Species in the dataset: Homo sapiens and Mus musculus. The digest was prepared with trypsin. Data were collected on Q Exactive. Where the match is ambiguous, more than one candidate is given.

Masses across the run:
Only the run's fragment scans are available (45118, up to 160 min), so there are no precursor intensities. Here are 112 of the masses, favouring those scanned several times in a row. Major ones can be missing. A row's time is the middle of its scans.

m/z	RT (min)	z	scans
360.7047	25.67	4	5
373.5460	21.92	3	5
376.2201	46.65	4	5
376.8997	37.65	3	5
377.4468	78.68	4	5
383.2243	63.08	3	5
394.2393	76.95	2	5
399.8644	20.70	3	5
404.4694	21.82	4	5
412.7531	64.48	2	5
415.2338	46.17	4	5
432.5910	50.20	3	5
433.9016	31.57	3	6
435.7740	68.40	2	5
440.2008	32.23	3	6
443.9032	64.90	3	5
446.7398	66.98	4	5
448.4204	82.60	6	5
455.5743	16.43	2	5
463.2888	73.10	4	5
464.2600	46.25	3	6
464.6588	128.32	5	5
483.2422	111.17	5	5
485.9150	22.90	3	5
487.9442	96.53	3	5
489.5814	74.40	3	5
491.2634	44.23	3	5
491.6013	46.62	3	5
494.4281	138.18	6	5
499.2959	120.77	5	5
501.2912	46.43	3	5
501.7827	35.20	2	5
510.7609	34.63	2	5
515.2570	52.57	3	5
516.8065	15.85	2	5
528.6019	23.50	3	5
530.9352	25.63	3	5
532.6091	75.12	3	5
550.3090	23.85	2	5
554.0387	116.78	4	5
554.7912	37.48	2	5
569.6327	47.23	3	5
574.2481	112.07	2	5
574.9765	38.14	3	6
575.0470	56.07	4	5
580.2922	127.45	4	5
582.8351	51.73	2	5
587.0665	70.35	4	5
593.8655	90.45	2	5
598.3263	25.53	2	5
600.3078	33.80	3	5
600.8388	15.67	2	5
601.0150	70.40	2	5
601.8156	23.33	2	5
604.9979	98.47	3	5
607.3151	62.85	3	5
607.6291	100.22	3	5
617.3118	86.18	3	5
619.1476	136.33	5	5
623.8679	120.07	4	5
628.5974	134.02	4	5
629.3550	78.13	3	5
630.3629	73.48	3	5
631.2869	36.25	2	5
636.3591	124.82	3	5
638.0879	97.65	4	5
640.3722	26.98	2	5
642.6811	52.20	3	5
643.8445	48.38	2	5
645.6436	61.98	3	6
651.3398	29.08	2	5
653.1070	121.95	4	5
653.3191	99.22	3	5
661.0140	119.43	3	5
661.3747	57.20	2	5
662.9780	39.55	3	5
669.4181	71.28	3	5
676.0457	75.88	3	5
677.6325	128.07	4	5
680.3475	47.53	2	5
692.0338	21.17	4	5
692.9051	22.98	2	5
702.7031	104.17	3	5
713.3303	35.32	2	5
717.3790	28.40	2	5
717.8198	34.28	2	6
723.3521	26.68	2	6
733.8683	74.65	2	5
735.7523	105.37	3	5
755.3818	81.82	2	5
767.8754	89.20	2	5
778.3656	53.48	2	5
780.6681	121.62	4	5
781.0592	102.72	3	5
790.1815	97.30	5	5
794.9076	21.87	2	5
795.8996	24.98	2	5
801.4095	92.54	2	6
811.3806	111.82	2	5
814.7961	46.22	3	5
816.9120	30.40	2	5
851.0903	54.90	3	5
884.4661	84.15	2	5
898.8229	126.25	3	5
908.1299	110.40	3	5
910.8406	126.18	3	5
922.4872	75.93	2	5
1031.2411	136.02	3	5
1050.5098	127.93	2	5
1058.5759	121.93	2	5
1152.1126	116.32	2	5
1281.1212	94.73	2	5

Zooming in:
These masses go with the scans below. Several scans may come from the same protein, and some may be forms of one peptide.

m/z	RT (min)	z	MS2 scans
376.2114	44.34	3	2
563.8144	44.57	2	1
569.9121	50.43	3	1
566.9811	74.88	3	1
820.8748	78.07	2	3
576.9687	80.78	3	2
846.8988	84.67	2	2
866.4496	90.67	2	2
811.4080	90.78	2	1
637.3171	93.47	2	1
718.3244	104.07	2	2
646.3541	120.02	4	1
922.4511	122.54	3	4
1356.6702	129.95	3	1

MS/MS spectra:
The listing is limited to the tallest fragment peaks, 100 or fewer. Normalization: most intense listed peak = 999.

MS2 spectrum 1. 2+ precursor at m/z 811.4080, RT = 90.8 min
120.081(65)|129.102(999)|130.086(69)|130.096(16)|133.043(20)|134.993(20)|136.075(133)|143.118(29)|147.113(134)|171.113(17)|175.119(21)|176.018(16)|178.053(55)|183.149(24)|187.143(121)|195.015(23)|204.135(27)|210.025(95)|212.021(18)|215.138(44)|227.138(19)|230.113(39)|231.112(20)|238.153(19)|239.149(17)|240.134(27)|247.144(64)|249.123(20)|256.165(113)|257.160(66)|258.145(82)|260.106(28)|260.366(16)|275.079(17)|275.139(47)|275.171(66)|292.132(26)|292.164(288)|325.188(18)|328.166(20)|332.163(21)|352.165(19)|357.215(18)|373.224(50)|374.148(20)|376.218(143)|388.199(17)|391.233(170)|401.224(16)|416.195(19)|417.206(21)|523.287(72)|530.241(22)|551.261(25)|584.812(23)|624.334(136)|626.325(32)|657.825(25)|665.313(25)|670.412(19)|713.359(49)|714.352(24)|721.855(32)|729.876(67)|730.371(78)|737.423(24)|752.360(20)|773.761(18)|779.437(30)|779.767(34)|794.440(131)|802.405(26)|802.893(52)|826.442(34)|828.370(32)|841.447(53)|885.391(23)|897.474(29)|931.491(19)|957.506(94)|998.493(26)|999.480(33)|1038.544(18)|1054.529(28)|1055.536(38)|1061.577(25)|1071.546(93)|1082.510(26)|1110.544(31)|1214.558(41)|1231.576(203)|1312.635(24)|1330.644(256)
Proposed peptide: YKVC[+57.0215]NYGLTFTQK
ID confidence: confident
From: Non-selective voltage-gated ion channel VDAC3 (VDAC3, Q9Y277)
Peak annotations: y1-H2O (129.10), b2 (292.16), y11 (1330.64), y10 (1231.58), b3 (391.23), y3 (376.22), y5 (624.33), y1 (147.11), immonium Y (136.08), y7 (794.44), int(LT-CO) (187.14), y8 (957.51), y9 (1071.55), y2-NH3 (258.15), y12²⁺ 13C (730.37), y4 (523.29), y1-NH3 (130.09), y12²⁺ (729.88), y2 (275.17), y2-H2O (257.16), immonium F (120.08), p-NH3²⁺ (802.89), b3-H2O (373.22), b2-NH3 (275.14), int(LT) (215.14), y10-NH3 (1214.56), int(TQ) (230.11), b6 (828.37), int(GL-CO) (143.12), int(VC[+57.0215]) (260.11), p-H2O²⁺ (802.41), b5 (665.31), b4 (551.26), y11-H2O (1312.64), y6 (737.42), b7 (885.39), int(TF-H2O) (231.11), int(VC[+57.0215]N) (374.15), int(TF) (249.12), immonium C(cam) (133.04), int(GL) (171.11), int(KVC[+57.0215]) (388.20), int(C[+57.0215]N) (275.08)

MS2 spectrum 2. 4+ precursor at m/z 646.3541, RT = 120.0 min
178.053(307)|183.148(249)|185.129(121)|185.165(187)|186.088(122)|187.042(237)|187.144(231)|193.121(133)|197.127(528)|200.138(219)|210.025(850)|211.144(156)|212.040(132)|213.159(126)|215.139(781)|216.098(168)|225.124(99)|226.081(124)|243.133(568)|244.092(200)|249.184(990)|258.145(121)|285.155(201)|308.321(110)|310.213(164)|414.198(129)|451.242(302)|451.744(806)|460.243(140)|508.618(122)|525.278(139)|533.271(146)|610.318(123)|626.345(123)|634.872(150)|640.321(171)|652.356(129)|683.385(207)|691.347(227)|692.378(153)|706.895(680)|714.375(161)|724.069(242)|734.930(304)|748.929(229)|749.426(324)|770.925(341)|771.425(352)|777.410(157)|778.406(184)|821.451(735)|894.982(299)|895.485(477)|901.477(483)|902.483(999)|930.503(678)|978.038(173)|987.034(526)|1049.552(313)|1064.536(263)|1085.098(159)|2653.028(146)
Proposed peptide: VANEPVLAFTQGSPERDALQKALK
ID confidence: probable
From: Delta-1-pyrroline-5-carboxylate dehydrogenase, mitochondrial (ALDH4A1, P30038)
Peak annotations: y15²⁺ (821.45), y13²⁺ (706.90), y17²⁺ (930.50), y18²⁺ (987.03), y16²⁺ 13C (895.49), y14²⁺ 13C (771.43), y14²⁺ (770.93), y16²⁺ (894.98), b3 (285.16), y18-H2O²⁺ (978.04), int(PVL) (310.21), y20²⁺ (1085.10), b8-NH3 (777.41), y11²⁺ (634.87), b4 (414.20), b6 (610.32)

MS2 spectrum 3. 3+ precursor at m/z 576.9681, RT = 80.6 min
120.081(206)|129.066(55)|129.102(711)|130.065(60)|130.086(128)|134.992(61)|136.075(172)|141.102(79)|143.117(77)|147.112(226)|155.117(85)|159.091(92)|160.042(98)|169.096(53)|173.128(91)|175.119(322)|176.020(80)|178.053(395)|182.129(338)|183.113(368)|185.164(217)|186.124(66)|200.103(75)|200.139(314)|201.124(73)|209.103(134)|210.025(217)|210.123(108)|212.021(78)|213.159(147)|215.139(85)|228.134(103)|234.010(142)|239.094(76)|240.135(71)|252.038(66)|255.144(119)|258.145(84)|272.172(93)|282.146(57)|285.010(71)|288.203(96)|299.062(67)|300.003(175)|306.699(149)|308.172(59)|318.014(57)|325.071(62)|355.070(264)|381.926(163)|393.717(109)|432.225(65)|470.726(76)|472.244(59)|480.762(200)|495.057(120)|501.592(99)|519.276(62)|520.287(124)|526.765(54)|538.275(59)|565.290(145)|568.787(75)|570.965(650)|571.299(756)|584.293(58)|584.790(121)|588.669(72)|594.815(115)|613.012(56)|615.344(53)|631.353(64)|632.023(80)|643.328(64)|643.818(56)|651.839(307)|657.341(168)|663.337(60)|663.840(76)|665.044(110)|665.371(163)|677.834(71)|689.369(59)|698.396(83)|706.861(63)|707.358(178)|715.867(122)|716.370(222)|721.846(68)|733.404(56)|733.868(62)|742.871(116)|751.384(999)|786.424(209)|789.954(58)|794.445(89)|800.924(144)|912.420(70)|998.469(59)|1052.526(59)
Proposed peptide: QVAQNLDRFHTFPR
ID confidence: confident
From: Delta-1-pyrroline-5-carboxylate dehydrogenase, mitochondrial (ALDH4A1, P30038)
Peak annotations: y12²⁺ (751.38), p-NH3³⁺ (571.30), p-H2O³⁺ (570.97), y1 (175.12), a2 (200.14), y10²⁺ (651.84), immonium F (120.08), y7²⁺ (480.76), y11-NH3²⁺ (707.36), y5 (657.34), y13²⁺ (800.92), y4 (520.29), y11²⁺ (715.87), y2-NH3 (255.14), y12-NH3²⁺ (742.87), y9²⁺ (594.82), y3²⁺ (210.12), b2 (228.13), y2 (272.17), y10-NH3²⁺ (643.33), y11-H2O²⁺ (706.86), y8²⁺ (538.28), y7-NH3²⁺ (472.24), b3-NH3 (282.15)

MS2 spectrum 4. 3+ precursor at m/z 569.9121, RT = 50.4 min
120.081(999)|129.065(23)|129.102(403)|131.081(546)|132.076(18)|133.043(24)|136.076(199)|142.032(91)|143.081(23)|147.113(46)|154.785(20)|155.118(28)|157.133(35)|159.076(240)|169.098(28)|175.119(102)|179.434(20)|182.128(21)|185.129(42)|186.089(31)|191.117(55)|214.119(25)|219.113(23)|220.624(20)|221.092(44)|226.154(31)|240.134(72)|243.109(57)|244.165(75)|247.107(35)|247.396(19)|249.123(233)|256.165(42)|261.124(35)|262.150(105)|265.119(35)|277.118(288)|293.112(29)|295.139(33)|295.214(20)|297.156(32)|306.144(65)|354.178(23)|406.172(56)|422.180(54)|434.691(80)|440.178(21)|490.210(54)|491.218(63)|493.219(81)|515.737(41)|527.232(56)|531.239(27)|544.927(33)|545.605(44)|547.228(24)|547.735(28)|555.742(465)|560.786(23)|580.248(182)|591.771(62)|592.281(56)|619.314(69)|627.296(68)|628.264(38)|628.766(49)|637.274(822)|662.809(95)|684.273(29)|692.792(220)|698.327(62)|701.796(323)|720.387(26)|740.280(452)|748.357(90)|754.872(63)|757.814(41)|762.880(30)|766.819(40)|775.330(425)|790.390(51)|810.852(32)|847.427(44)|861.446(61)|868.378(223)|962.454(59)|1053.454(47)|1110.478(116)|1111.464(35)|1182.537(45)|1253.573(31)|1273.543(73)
Proposed peptide: SAFEYGGQKC[+57.0215]SAC[+57.0215]SR
ID confidence: confident
From: Delta-1-pyrroline-5-carboxylate dehydrogenase, mitochondrial (ALDH4A1, P30038)
Peak annotations: immonium F (120.08), y11²⁺ (637.27), a2 (131.08), y10²⁺ (555.74), y6 (740.28), y13²⁺ (775.33), y12²⁺ (701.80), int(FE) (277.12), b2 (159.08), int(FE-CO) (249.12), y7 (868.38), y12-H2O²⁺ (692.79), immonium Y (136.08), y5 (580.25), y10 (1110.48), y2 (262.15), y1 (175.12), y4 (493.22), y7²⁺ (434.69), y11 (1273.54), b3 (306.14), int(GGQ) (243.11), int(YGGQ) (406.17), y9²⁺ (527.23), int(AF-CO) (191.12), y3 (422.18), y8-NH3²⁺ (490.21), y11-NH3²⁺ (628.77), y9 (1053.45), int(YG) (221.09), y13-NH3²⁺ (766.82), y11-H2O²⁺ (628.26), int(EY-CO) (265.12), y14²⁺ (810.85), int(GQ) (186.09), int(EY) (293.11), y10-NH3²⁺ 13C (547.74), immonium C(cam) (133.04), y10-NH3²⁺ (547.23), int(AF) (219.11), int(FEY) (440.18)

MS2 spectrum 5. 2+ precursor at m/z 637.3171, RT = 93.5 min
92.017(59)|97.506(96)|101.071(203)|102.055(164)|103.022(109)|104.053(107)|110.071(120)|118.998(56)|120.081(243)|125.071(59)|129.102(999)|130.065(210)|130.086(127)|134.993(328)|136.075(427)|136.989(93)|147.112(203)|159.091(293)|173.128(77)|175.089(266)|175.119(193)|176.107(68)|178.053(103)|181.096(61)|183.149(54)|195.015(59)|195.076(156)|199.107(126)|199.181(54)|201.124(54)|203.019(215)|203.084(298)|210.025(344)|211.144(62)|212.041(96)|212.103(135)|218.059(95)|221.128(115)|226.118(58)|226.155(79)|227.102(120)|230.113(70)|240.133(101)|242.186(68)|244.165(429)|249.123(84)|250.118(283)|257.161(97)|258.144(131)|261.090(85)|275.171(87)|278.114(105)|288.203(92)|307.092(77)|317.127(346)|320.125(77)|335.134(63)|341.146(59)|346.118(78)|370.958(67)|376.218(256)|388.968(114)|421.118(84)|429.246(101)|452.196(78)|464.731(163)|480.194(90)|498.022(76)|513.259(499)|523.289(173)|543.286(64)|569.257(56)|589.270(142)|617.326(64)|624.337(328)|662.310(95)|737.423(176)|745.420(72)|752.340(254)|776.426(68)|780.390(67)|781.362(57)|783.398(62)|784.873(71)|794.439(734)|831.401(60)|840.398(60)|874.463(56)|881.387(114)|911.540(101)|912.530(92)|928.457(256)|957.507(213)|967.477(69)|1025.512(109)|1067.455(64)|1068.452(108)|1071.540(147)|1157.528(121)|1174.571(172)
Compared with scan 1, this peptide measures about 348.18 Da lighter. The peaks in common include scan 1's y2, y3, y4, y5, y6, y7, y8 and y9. Shifted by that mass: scan 1's b4 to 203.08 (b2 here), b5 to 317.13 (b3 here), b6 to 480.19 (b4 here).
Proposed peptide: VCNYGLTFTQK
ID confidence: confident
From: Non-selective voltage-gated ion channel VDAC3 (VDAC3, Q9Y277)
Peak annotations: y1-H2O (129.10), y7 (794.44), immonium Y (136.08), b3 (317.13), y5 (624.34), b2 (203.08), a2 (175.09), y3 (376.22), immonium F (120.08), y8 (957.51), y1 (147.11), immonium Q (101.07), y6 (737.42), y4 (523.29), y10 (1174.57), y9 (1071.54), y2-NH3 (258.14), y1-NH3 (130.09), y10-NH3 (1157.53), b8-NH3 (881.39), y2-H2O (257.16), b4 (480.19), y2 (275.17), a4 (452.20), y7-H2O (776.43), int(NYG) (335.13)

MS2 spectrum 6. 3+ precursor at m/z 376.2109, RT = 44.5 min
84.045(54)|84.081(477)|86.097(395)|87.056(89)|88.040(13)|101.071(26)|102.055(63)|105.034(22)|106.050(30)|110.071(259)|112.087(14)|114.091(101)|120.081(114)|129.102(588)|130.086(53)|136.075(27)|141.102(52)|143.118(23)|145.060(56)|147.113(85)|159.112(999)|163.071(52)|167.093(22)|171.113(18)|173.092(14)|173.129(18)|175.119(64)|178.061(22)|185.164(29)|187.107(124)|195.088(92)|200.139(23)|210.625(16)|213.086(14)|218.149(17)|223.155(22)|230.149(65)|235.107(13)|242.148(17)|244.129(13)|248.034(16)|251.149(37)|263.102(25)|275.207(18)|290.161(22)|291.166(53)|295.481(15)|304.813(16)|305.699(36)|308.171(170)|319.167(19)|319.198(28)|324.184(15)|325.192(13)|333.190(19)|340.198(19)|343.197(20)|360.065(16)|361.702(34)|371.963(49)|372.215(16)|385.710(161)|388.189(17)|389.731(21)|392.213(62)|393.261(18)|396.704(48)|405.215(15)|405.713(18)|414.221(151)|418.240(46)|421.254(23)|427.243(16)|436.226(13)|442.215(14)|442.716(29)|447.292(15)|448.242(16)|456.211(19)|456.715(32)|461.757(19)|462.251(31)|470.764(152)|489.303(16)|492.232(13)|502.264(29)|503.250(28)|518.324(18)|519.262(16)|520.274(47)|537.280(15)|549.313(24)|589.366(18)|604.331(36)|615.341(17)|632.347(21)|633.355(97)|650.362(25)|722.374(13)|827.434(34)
Proposed peptide: SVIGHLQTKGS
ID confidence: confident
From: Isocitrate dehydrogenase [NAD] subunit beta, mitochondrial (IDH3B, O43837)
Peak annotations: a2 (159.11), immonium K-NH3 (84.08), immonium L/I (86.10), immonium H (110.07), int(IGH) (308.17), y7²⁺ (385.71), y9²⁺ (470.76), y8²⁺ (414.22), b2 (187.11), y6 (633.36), int(GH) (195.09), int(TK) (230.15), y4 (392.21), y2-H2O (145.06), immonium Q-NH3 (84.05), y3 (291.17), y2 (163.07), y5 (520.27), int(HL) (251.15), y8 (827.43), y9-NH3²⁺ (462.25), y1 (106.05), y5-H2O (502.26), y5-NH3 (503.25), immonium Q (101.07), int(IGHL) (421.25), int(IG-CO) (143.12), int(HL-CO) (223.16), int(GH-CO) (167.09), int(LQT) (343.20), y9-H2O²⁺ (461.76), int(IG) (171.11), y8-NH3²⁺ (405.71), y6-H2O (615.34), int(LQ) (242.15), y8-H2O²⁺ (405.22), int(GHLQ) (436.23), y1-H2O (88.04)

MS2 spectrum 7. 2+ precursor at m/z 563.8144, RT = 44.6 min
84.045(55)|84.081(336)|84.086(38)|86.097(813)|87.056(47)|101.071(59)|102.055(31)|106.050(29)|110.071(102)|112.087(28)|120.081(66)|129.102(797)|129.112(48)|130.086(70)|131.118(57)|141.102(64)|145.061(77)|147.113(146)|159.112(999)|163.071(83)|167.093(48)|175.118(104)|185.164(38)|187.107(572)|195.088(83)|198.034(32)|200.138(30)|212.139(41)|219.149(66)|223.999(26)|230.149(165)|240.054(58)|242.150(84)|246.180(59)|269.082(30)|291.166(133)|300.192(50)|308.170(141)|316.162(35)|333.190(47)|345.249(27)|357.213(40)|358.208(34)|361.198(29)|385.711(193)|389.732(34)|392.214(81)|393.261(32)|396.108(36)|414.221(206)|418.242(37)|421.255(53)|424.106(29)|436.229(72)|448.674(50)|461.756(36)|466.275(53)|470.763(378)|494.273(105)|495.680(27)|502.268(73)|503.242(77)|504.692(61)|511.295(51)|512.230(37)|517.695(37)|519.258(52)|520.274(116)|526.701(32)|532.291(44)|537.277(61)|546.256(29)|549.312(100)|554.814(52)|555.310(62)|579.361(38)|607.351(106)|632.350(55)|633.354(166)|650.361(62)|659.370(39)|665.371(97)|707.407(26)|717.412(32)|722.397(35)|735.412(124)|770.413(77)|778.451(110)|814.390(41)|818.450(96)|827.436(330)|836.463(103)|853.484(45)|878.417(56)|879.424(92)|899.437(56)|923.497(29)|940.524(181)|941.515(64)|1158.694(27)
Same neutral mass as scan 6, at another charge and at about the same time. The peaks in common include scan 6's y3, y4, y5, y6, y7²⁺, y8, y8²⁺ and y9²⁺.
Proposed peptide: SVIGHLQTKGS
ID confidence: confident
From: Isocitrate dehydrogenase [NAD] subunit beta, mitochondrial (IDH3B, O43837)
Peak annotations: a2 (159.11), immonium L/I (86.10), b2 (187.11), y9²⁺ (470.76), immonium K-NH3 (84.08), y8 (827.44), y8²⁺ (414.22), y7²⁺ (385.71), y9 (940.52), y6 (633.35), int(TK) (230.15), int(IGH) (308.17), y3 (291.17), b7 (735.41), y5 (520.27), b6 (607.35), b5 (494.27), b8 (836.46), immonium H (110.07), b8-H2O (818.45), int(LQ) (242.15), int(GH) (195.09), y2 (163.07), y4 (392.21), y7 (770.41), y2-H2O (145.06), y5-NH3 (503.24), y5-H2O (502.27), int(GHLQ) (436.23), immonium Q (101.07), immonium Q-NH3 (84.05), a5 (466.28), int(IGHL) (421.26), p-H2O²⁺ (554.81), b10²⁺ (511.30), b3 (300.19), int(GH-CO) (167.09), int(TK-H2O) (212.14), b4 (357.21), a6 (579.36), y9-H2O²⁺ (461.76), int(QTK) (358.21), b7-H2O (717.41), y1 (106.05), y9-NH3 (923.50)

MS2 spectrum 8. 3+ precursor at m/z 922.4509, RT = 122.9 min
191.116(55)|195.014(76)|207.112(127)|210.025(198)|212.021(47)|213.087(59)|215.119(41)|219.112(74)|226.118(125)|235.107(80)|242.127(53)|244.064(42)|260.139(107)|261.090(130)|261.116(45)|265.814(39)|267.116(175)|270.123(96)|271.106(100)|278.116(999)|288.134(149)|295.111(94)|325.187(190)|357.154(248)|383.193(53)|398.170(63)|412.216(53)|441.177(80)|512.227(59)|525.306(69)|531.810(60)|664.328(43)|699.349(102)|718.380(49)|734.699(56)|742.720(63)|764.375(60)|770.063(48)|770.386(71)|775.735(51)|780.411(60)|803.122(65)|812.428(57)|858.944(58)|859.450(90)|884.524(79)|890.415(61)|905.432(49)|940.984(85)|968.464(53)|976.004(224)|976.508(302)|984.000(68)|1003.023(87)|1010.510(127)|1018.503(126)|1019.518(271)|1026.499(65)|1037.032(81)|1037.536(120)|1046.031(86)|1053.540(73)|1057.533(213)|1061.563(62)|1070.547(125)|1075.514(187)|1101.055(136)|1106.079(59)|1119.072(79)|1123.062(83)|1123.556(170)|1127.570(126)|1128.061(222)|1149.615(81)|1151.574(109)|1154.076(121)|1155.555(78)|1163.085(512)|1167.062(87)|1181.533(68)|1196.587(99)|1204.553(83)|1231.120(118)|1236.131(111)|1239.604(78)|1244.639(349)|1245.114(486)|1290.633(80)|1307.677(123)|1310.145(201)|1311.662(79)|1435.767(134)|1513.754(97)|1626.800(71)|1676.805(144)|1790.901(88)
Proposed peptide: WTSPQVIKETHKPLGDWSYAYMQ
ID confidence: probable
From: Delta-1-pyrroline-5-carboxylate dehydrogenase, mitochondrial (ALDH4A1, P30038)
Peak annotations: y2 (278.12), b20²⁺ (1163.09), b21²⁺ (1244.64), b3-H2O (357.15), b22²⁺ (1310.15), int(PQV) (325.19), b2 (288.13), b12 (1435.77), y2-NH3 (261.09), b19²⁺ (1127.57), b11 (1307.68), b20-H2O²⁺ (1154.08), b18-NH3²⁺ (1037.54), y21-NH3²⁺ (1231.12), a2 (260.14), b6 (699.35), b2-H2O (270.12), b18²⁺ (1046.03), b18-H2O²⁺ (1037.03), y3 (441.18), b11-NH3 (1290.63), b19-NH3²⁺ (1119.07), y21²⁺ (1239.60), int(YAY) (398.17), y4 (512.23), b7 (812.43), y16-H2O²⁺ (968.46), int(SPQV) (412.22), int(PLGD) (383.19), b12²⁺ (718.38)

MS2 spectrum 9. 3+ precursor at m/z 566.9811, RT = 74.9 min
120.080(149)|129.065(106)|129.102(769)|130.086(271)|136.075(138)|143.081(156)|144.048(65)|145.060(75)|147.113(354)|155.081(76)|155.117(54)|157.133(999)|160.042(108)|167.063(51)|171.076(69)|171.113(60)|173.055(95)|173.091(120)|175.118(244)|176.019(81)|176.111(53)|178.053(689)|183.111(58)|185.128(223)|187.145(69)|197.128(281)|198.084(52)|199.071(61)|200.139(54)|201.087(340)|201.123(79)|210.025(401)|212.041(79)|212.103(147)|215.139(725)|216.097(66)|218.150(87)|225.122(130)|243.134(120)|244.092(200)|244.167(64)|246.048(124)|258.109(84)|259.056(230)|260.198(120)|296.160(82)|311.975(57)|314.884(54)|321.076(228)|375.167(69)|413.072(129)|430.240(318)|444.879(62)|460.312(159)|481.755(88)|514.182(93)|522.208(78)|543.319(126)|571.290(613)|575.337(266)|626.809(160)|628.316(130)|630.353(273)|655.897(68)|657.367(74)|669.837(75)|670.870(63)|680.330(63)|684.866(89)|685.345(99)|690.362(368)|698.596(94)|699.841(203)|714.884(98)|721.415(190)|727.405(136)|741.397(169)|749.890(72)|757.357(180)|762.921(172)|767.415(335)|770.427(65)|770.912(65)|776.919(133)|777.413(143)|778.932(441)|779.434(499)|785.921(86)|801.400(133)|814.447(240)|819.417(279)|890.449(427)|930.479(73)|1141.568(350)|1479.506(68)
Proposed peptide: AADMLSGPRRAEILAK
ID confidence: probable
From: Delta-1-pyrroline-5-carboxylate dehydrogenase, mitochondrial (ALDH4A1, P30038)
Peak annotations: y1-H2O (129.10), y14²⁺ 13C (779.43), y14²⁺ (778.93), y1 (147.11), y1-NH3 (130.09), y15²⁺ (814.45), y13²⁺ (721.42), b14²⁺ (741.40), b2 (143.08), b15²⁺ (776.92), b12²⁺ (628.32), y2 (218.15), b3 (258.11), y2-NH3 (201.12), y12²⁺ (655.90), y14-NH3²⁺ (770.43), y2-H2O (200.14)

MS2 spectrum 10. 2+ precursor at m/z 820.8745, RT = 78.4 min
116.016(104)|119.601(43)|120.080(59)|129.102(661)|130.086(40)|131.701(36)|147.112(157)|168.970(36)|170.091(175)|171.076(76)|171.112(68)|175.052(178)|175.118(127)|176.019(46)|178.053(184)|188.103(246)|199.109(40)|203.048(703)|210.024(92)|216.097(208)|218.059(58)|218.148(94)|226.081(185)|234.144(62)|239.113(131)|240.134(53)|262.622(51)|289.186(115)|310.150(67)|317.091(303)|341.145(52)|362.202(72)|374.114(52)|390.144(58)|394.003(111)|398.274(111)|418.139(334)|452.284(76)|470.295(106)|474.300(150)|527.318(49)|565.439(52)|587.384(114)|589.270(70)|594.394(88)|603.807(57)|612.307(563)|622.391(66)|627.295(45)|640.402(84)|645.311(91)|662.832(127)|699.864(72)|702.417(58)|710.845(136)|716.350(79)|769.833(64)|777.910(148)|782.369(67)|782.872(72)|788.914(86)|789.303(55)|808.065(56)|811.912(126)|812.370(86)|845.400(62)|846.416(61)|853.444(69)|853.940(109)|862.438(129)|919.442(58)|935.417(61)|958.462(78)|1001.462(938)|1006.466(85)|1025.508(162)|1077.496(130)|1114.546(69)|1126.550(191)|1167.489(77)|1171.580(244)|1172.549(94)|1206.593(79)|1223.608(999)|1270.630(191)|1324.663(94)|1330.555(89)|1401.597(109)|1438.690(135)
Proposed peptide: [+42.0106]-C[+57.0215]NTPTYC[+57.0215]DLGKAAK
ID confidence: confident
From: Non-selective voltage-gated ion channel VDAC3 (VDAC3, Q9Y277)
Peak annotations: y11 (1223.61), b1 (203.05), y1-H2O (129.10), y11²⁺ (612.31), b3 (418.14), b2 (317.09), int(NT-CO) (188.10), int(NT) (216.10), y10 (1126.55), a1 (175.05), y9 (1025.51), y1 (147.11), y5 (474.30), y13-H2O²⁺ (710.85), y13 (1438.69), y8 (862.44), y12²⁺ (662.83), y3 (289.19), y6 (587.38), y12 (1324.66), y2 (218.15), p-NH3²⁺ (812.37), y11-NH3 (1206.59), int(LG) (171.11), a3 (390.14), y7 (702.42), y1-NH3 (130.09), int(TP) (199.11)
Another precursor seems to contribute: ELKVGIPVTDENGNR, charge 2, m/z 820.94; its peaks: y1 (175.12), b4 (470.30), b5 (527.32), y5 (589.27), b6 (640.40), y9 (1001.46), y10 (1114.55), y12 (1270.63)

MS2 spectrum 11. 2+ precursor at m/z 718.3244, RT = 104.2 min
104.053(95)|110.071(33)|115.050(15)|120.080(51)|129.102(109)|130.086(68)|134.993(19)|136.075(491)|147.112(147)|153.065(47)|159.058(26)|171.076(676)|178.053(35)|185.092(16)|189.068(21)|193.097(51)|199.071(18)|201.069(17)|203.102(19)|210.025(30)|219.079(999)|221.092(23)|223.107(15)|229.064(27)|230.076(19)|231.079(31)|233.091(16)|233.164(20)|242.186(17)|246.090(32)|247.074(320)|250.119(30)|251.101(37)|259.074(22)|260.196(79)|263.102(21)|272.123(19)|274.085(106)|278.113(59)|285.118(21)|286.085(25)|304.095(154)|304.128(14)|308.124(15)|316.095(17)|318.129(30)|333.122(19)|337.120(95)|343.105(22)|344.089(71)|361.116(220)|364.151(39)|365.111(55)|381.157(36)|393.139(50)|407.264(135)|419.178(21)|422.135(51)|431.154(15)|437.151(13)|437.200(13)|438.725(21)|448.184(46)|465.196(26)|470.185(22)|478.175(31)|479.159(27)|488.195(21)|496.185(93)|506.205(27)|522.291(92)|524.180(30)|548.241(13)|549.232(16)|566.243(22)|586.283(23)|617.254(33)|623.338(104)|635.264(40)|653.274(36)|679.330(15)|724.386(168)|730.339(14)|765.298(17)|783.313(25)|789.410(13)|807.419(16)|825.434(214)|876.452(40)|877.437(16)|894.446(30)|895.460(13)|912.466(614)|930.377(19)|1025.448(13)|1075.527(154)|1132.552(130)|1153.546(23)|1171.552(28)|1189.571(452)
Proposed peptide: DMGGYSTTTDFIK
ID confidence: confident
From: Isocitrate dehydrogenase [NAD] subunit beta, mitochondrial (IDH3B, O43837)
Peak annotations: a2 (219.08), y8 (912.47), immonium Y (136.08), y11 (1189.57), b2 (247.07), b4 (361.12), y7 (825.43), y6 (724.39), y9 (1075.53), b3 (304.10), y1 (147.11), y3 (407.26), y10 (1132.55), y1-H2O (129.10), y5 (623.34), immonium M (104.05), a5 (496.19), y4 (522.29), y2 (260.20), y1-NH3 (130.09), int(GGY) (278.11), int(GY-CO) (193.10), immonium F (120.08), int(TDF) (364.15), int(YS) (251.10), int(MGG) (246.09), int(TTD) (318.13), b5 (524.18), y8-H2O (894.45), y11-H2O (1171.55), b2-H2O (229.06), int(TTDF) (465.20), b3-H2O (286.09), int(GY) (221.09), y11-H2O²⁺ (586.28), b4-H2O (343.11), int(TTTD) (419.18), int(MG) (189.07), int(DF) (263.10), a4 (333.12), int(TT) (203.10), y2-H2O (242.19), int(YS-H2O) (233.09), y7-H2O (807.42), int(TT-H2O) (185.09), int(GYS) (308.12), int(GG) (115.05), int(YS-CO) (223.11)

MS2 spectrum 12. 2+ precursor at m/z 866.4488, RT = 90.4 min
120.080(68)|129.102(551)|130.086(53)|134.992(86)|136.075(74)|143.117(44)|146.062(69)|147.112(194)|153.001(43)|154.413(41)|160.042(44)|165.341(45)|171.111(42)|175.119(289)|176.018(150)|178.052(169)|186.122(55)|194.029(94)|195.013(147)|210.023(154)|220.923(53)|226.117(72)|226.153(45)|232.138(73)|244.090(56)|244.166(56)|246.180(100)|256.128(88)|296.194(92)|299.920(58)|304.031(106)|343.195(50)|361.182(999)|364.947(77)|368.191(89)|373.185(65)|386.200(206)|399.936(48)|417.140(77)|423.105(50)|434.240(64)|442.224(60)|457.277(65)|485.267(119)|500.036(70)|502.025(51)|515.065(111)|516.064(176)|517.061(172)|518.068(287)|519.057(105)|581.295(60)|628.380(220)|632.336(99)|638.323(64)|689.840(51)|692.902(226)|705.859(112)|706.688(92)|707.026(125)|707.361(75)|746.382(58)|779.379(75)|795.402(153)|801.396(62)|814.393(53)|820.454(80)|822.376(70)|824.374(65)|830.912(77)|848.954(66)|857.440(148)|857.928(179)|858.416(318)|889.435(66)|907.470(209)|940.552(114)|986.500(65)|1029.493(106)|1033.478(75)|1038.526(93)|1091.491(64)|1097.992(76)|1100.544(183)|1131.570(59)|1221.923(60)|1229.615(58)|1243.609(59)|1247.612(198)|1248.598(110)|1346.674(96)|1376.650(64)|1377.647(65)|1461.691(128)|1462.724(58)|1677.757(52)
Proposed peptide: AAKDVFNKGYGFGMVK
ID confidence: confident
From: Non-selective voltage-gated ion channel VDAC3 (VDAC3, Q9Y277)
Peak annotations: int(VFN) (361.18), y1-H2O (129.10), y8 (858.42), b4 (386.20), y11 (1247.61), y1 (147.11), y10 (1100.54), p-NH3²⁺ (857.93), y14²⁺ (795.40), p-H2O²⁺ (857.44), y13 (1461.69), b5 (485.27), y2 (246.18), b6 (632.34), y12 (1346.67), b4-H2O (368.19), y15²⁺ (830.91), immonium Y (136.08), immonium F (120.08), y9 (986.50), y6 (638.32), y4 (434.24), y7 (801.40), y5 (581.30), b7 (746.38), y1-NH3 (130.09), int(KDV) (343.20)

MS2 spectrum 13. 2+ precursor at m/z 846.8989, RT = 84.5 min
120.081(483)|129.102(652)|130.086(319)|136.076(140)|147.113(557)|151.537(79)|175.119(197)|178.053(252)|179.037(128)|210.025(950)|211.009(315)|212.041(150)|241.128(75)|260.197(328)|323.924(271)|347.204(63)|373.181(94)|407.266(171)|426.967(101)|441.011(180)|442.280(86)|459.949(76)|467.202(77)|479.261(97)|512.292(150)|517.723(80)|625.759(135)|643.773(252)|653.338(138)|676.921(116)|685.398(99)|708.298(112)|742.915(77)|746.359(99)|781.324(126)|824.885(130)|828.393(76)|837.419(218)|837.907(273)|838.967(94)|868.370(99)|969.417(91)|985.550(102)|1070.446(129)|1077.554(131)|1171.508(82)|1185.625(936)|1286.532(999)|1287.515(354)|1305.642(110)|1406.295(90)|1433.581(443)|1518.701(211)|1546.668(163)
Against scan 11, this peptide measures about 257.15 Da heavier. Shared peaks include that scan's y1, y2 and y3. Moved by the same mass: that scan's b5 to 781.32 (b7 here).
Proposed peptide: TRDMGGYSTTTDFIK
ID confidence: confident
From: Isocitrate dehydrogenase [NAD] subunit beta, mitochondrial (IDH3B, O43837)
Peak annotations: b12 (1286.53), y1-H2O (129.10), y1 (147.11), immonium F (120.08), b13 (1433.58), y2 (260.20), y1-NH3 (130.09), p-H2O²⁺ (837.91), b12²⁺ (643.77), y3 (407.27), b14 (1546.67), immonium Y (136.08), b10 (1070.45), b7 (781.32), b13-H2O²⁺ (708.30), b8 (868.37), b3 (373.18), b9 (969.42), b11 (1171.51), b2-NH3 (241.13)

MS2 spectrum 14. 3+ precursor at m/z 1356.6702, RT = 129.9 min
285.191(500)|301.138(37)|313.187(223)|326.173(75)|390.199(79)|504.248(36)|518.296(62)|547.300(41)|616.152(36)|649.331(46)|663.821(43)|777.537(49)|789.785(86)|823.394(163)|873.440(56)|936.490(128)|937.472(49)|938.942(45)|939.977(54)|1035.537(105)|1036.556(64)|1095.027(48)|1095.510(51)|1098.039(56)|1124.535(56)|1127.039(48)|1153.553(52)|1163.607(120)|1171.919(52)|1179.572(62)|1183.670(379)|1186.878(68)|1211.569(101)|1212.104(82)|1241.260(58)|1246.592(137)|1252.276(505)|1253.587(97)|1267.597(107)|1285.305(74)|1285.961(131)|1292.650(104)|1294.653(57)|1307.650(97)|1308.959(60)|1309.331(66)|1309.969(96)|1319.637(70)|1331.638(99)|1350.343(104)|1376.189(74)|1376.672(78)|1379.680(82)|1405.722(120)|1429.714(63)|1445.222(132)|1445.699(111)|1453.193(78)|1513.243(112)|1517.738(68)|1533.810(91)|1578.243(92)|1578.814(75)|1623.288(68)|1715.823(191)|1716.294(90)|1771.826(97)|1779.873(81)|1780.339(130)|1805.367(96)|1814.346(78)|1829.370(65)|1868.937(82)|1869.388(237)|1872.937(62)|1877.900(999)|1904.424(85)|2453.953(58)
Proposed peptide: AAAVPVEFQEHHLSEVQNMASEEKLEQVLSSMKENK via the M+1 peak
ID confidence: probable
From: Isocitrate dehydrogenase [NAD] subunit beta, mitochondrial (IDH3B, O43837)
Peak annotations: y32²⁺ (1877.90), a4 (285.19), y32-NH3²⁺ (1869.39), b4 (313.19), y7 (823.39), y8 (936.49), y10 (1163.61), y12 (1405.72), y26²⁺ (1513.24), b23²⁺ (1267.60), y9 (1035.54), p-H2O³⁺ (1350.34), y11 (1292.65), b24²⁺ (1331.64), y13 (1533.81), b25-NH3²⁺ (1379.68), y32-H2O²⁺ (1868.94), y30²⁺ (1779.87), y3 (390.20), int(PVE) (326.17), y24²⁺ (1376.19), y23²⁺ (1319.64), y31²⁺ (1829.37), b13 (1429.71), b17 (1872.94), b11 (1179.57), y4 (518.30), y19²⁺ (1098.04), y16²⁺ (939.98), y20-NH3²⁺ (1153.55), b20²⁺ (1095.03), y5 (649.33), int(VEFQ) (504.25)

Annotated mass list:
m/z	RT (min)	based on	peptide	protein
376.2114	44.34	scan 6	SVIGHLQTKGS	IDH3B
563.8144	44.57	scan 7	SVIGHLQTKGS	IDH3B
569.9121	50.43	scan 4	SAFEYGGQKC[+57.0215]SAC[+57.0215]SR	ALDH4A1
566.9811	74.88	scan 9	AADMLSGPRRAEILAK	ALDH4A1
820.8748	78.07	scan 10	[+42.0106]-C[+57.0215]NTPTYC[+57.0215]DLGKAAK	VDAC3
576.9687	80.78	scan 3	QVAQNLDRFHTFPR	ALDH4A1
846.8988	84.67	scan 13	TRDMGGYSTTTDFIK	IDH3B
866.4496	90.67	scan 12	AAKDVFNKGYGFGMVK	VDAC3
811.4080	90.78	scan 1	YKVC[+57.0215]NYGLTFTQK	VDAC3
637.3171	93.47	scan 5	VCNYGLTFTQK	VDAC3
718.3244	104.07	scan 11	DMGGYSTTTDFIK	IDH3B
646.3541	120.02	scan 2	VANEPVLAFTQGSPERDALQKALK	ALDH4A1
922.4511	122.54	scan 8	WTSPQVIKETHKPLGDWSYAYMQ	ALDH4A1
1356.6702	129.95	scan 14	AAAVPVEFQEHHLSEVQNMASEEKLEQVLSSMKENK via the M+1 peak	IDH3B

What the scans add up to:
- Scans 1, 5, 10 and 12: 4 peptides of Non-selective voltage-gated ion channel VDAC3 (VDAC3, Q9Y277). These scans cover residues 2-28 and 62-74 of its 283 residues.
- Scans 2, 3, 4, 8 and 9: 5 peptides of Delta-1-pyrroline-5-carboxylate dehydrogenase, mitochondrial (ALDH4A1, P30038). These scans cover residues 32-55, 131-146, 297-310, 339-353 and 541-563 of its 563 residues.
- Scans 6, 7, 11, 13 and 14: 4 peptides of Isocitrate dehydrogenase [NAD] subunit beta, mitochondrial (IDH3B, O43837). These scans cover residues 73-108 and 360-385 of its 385 residues.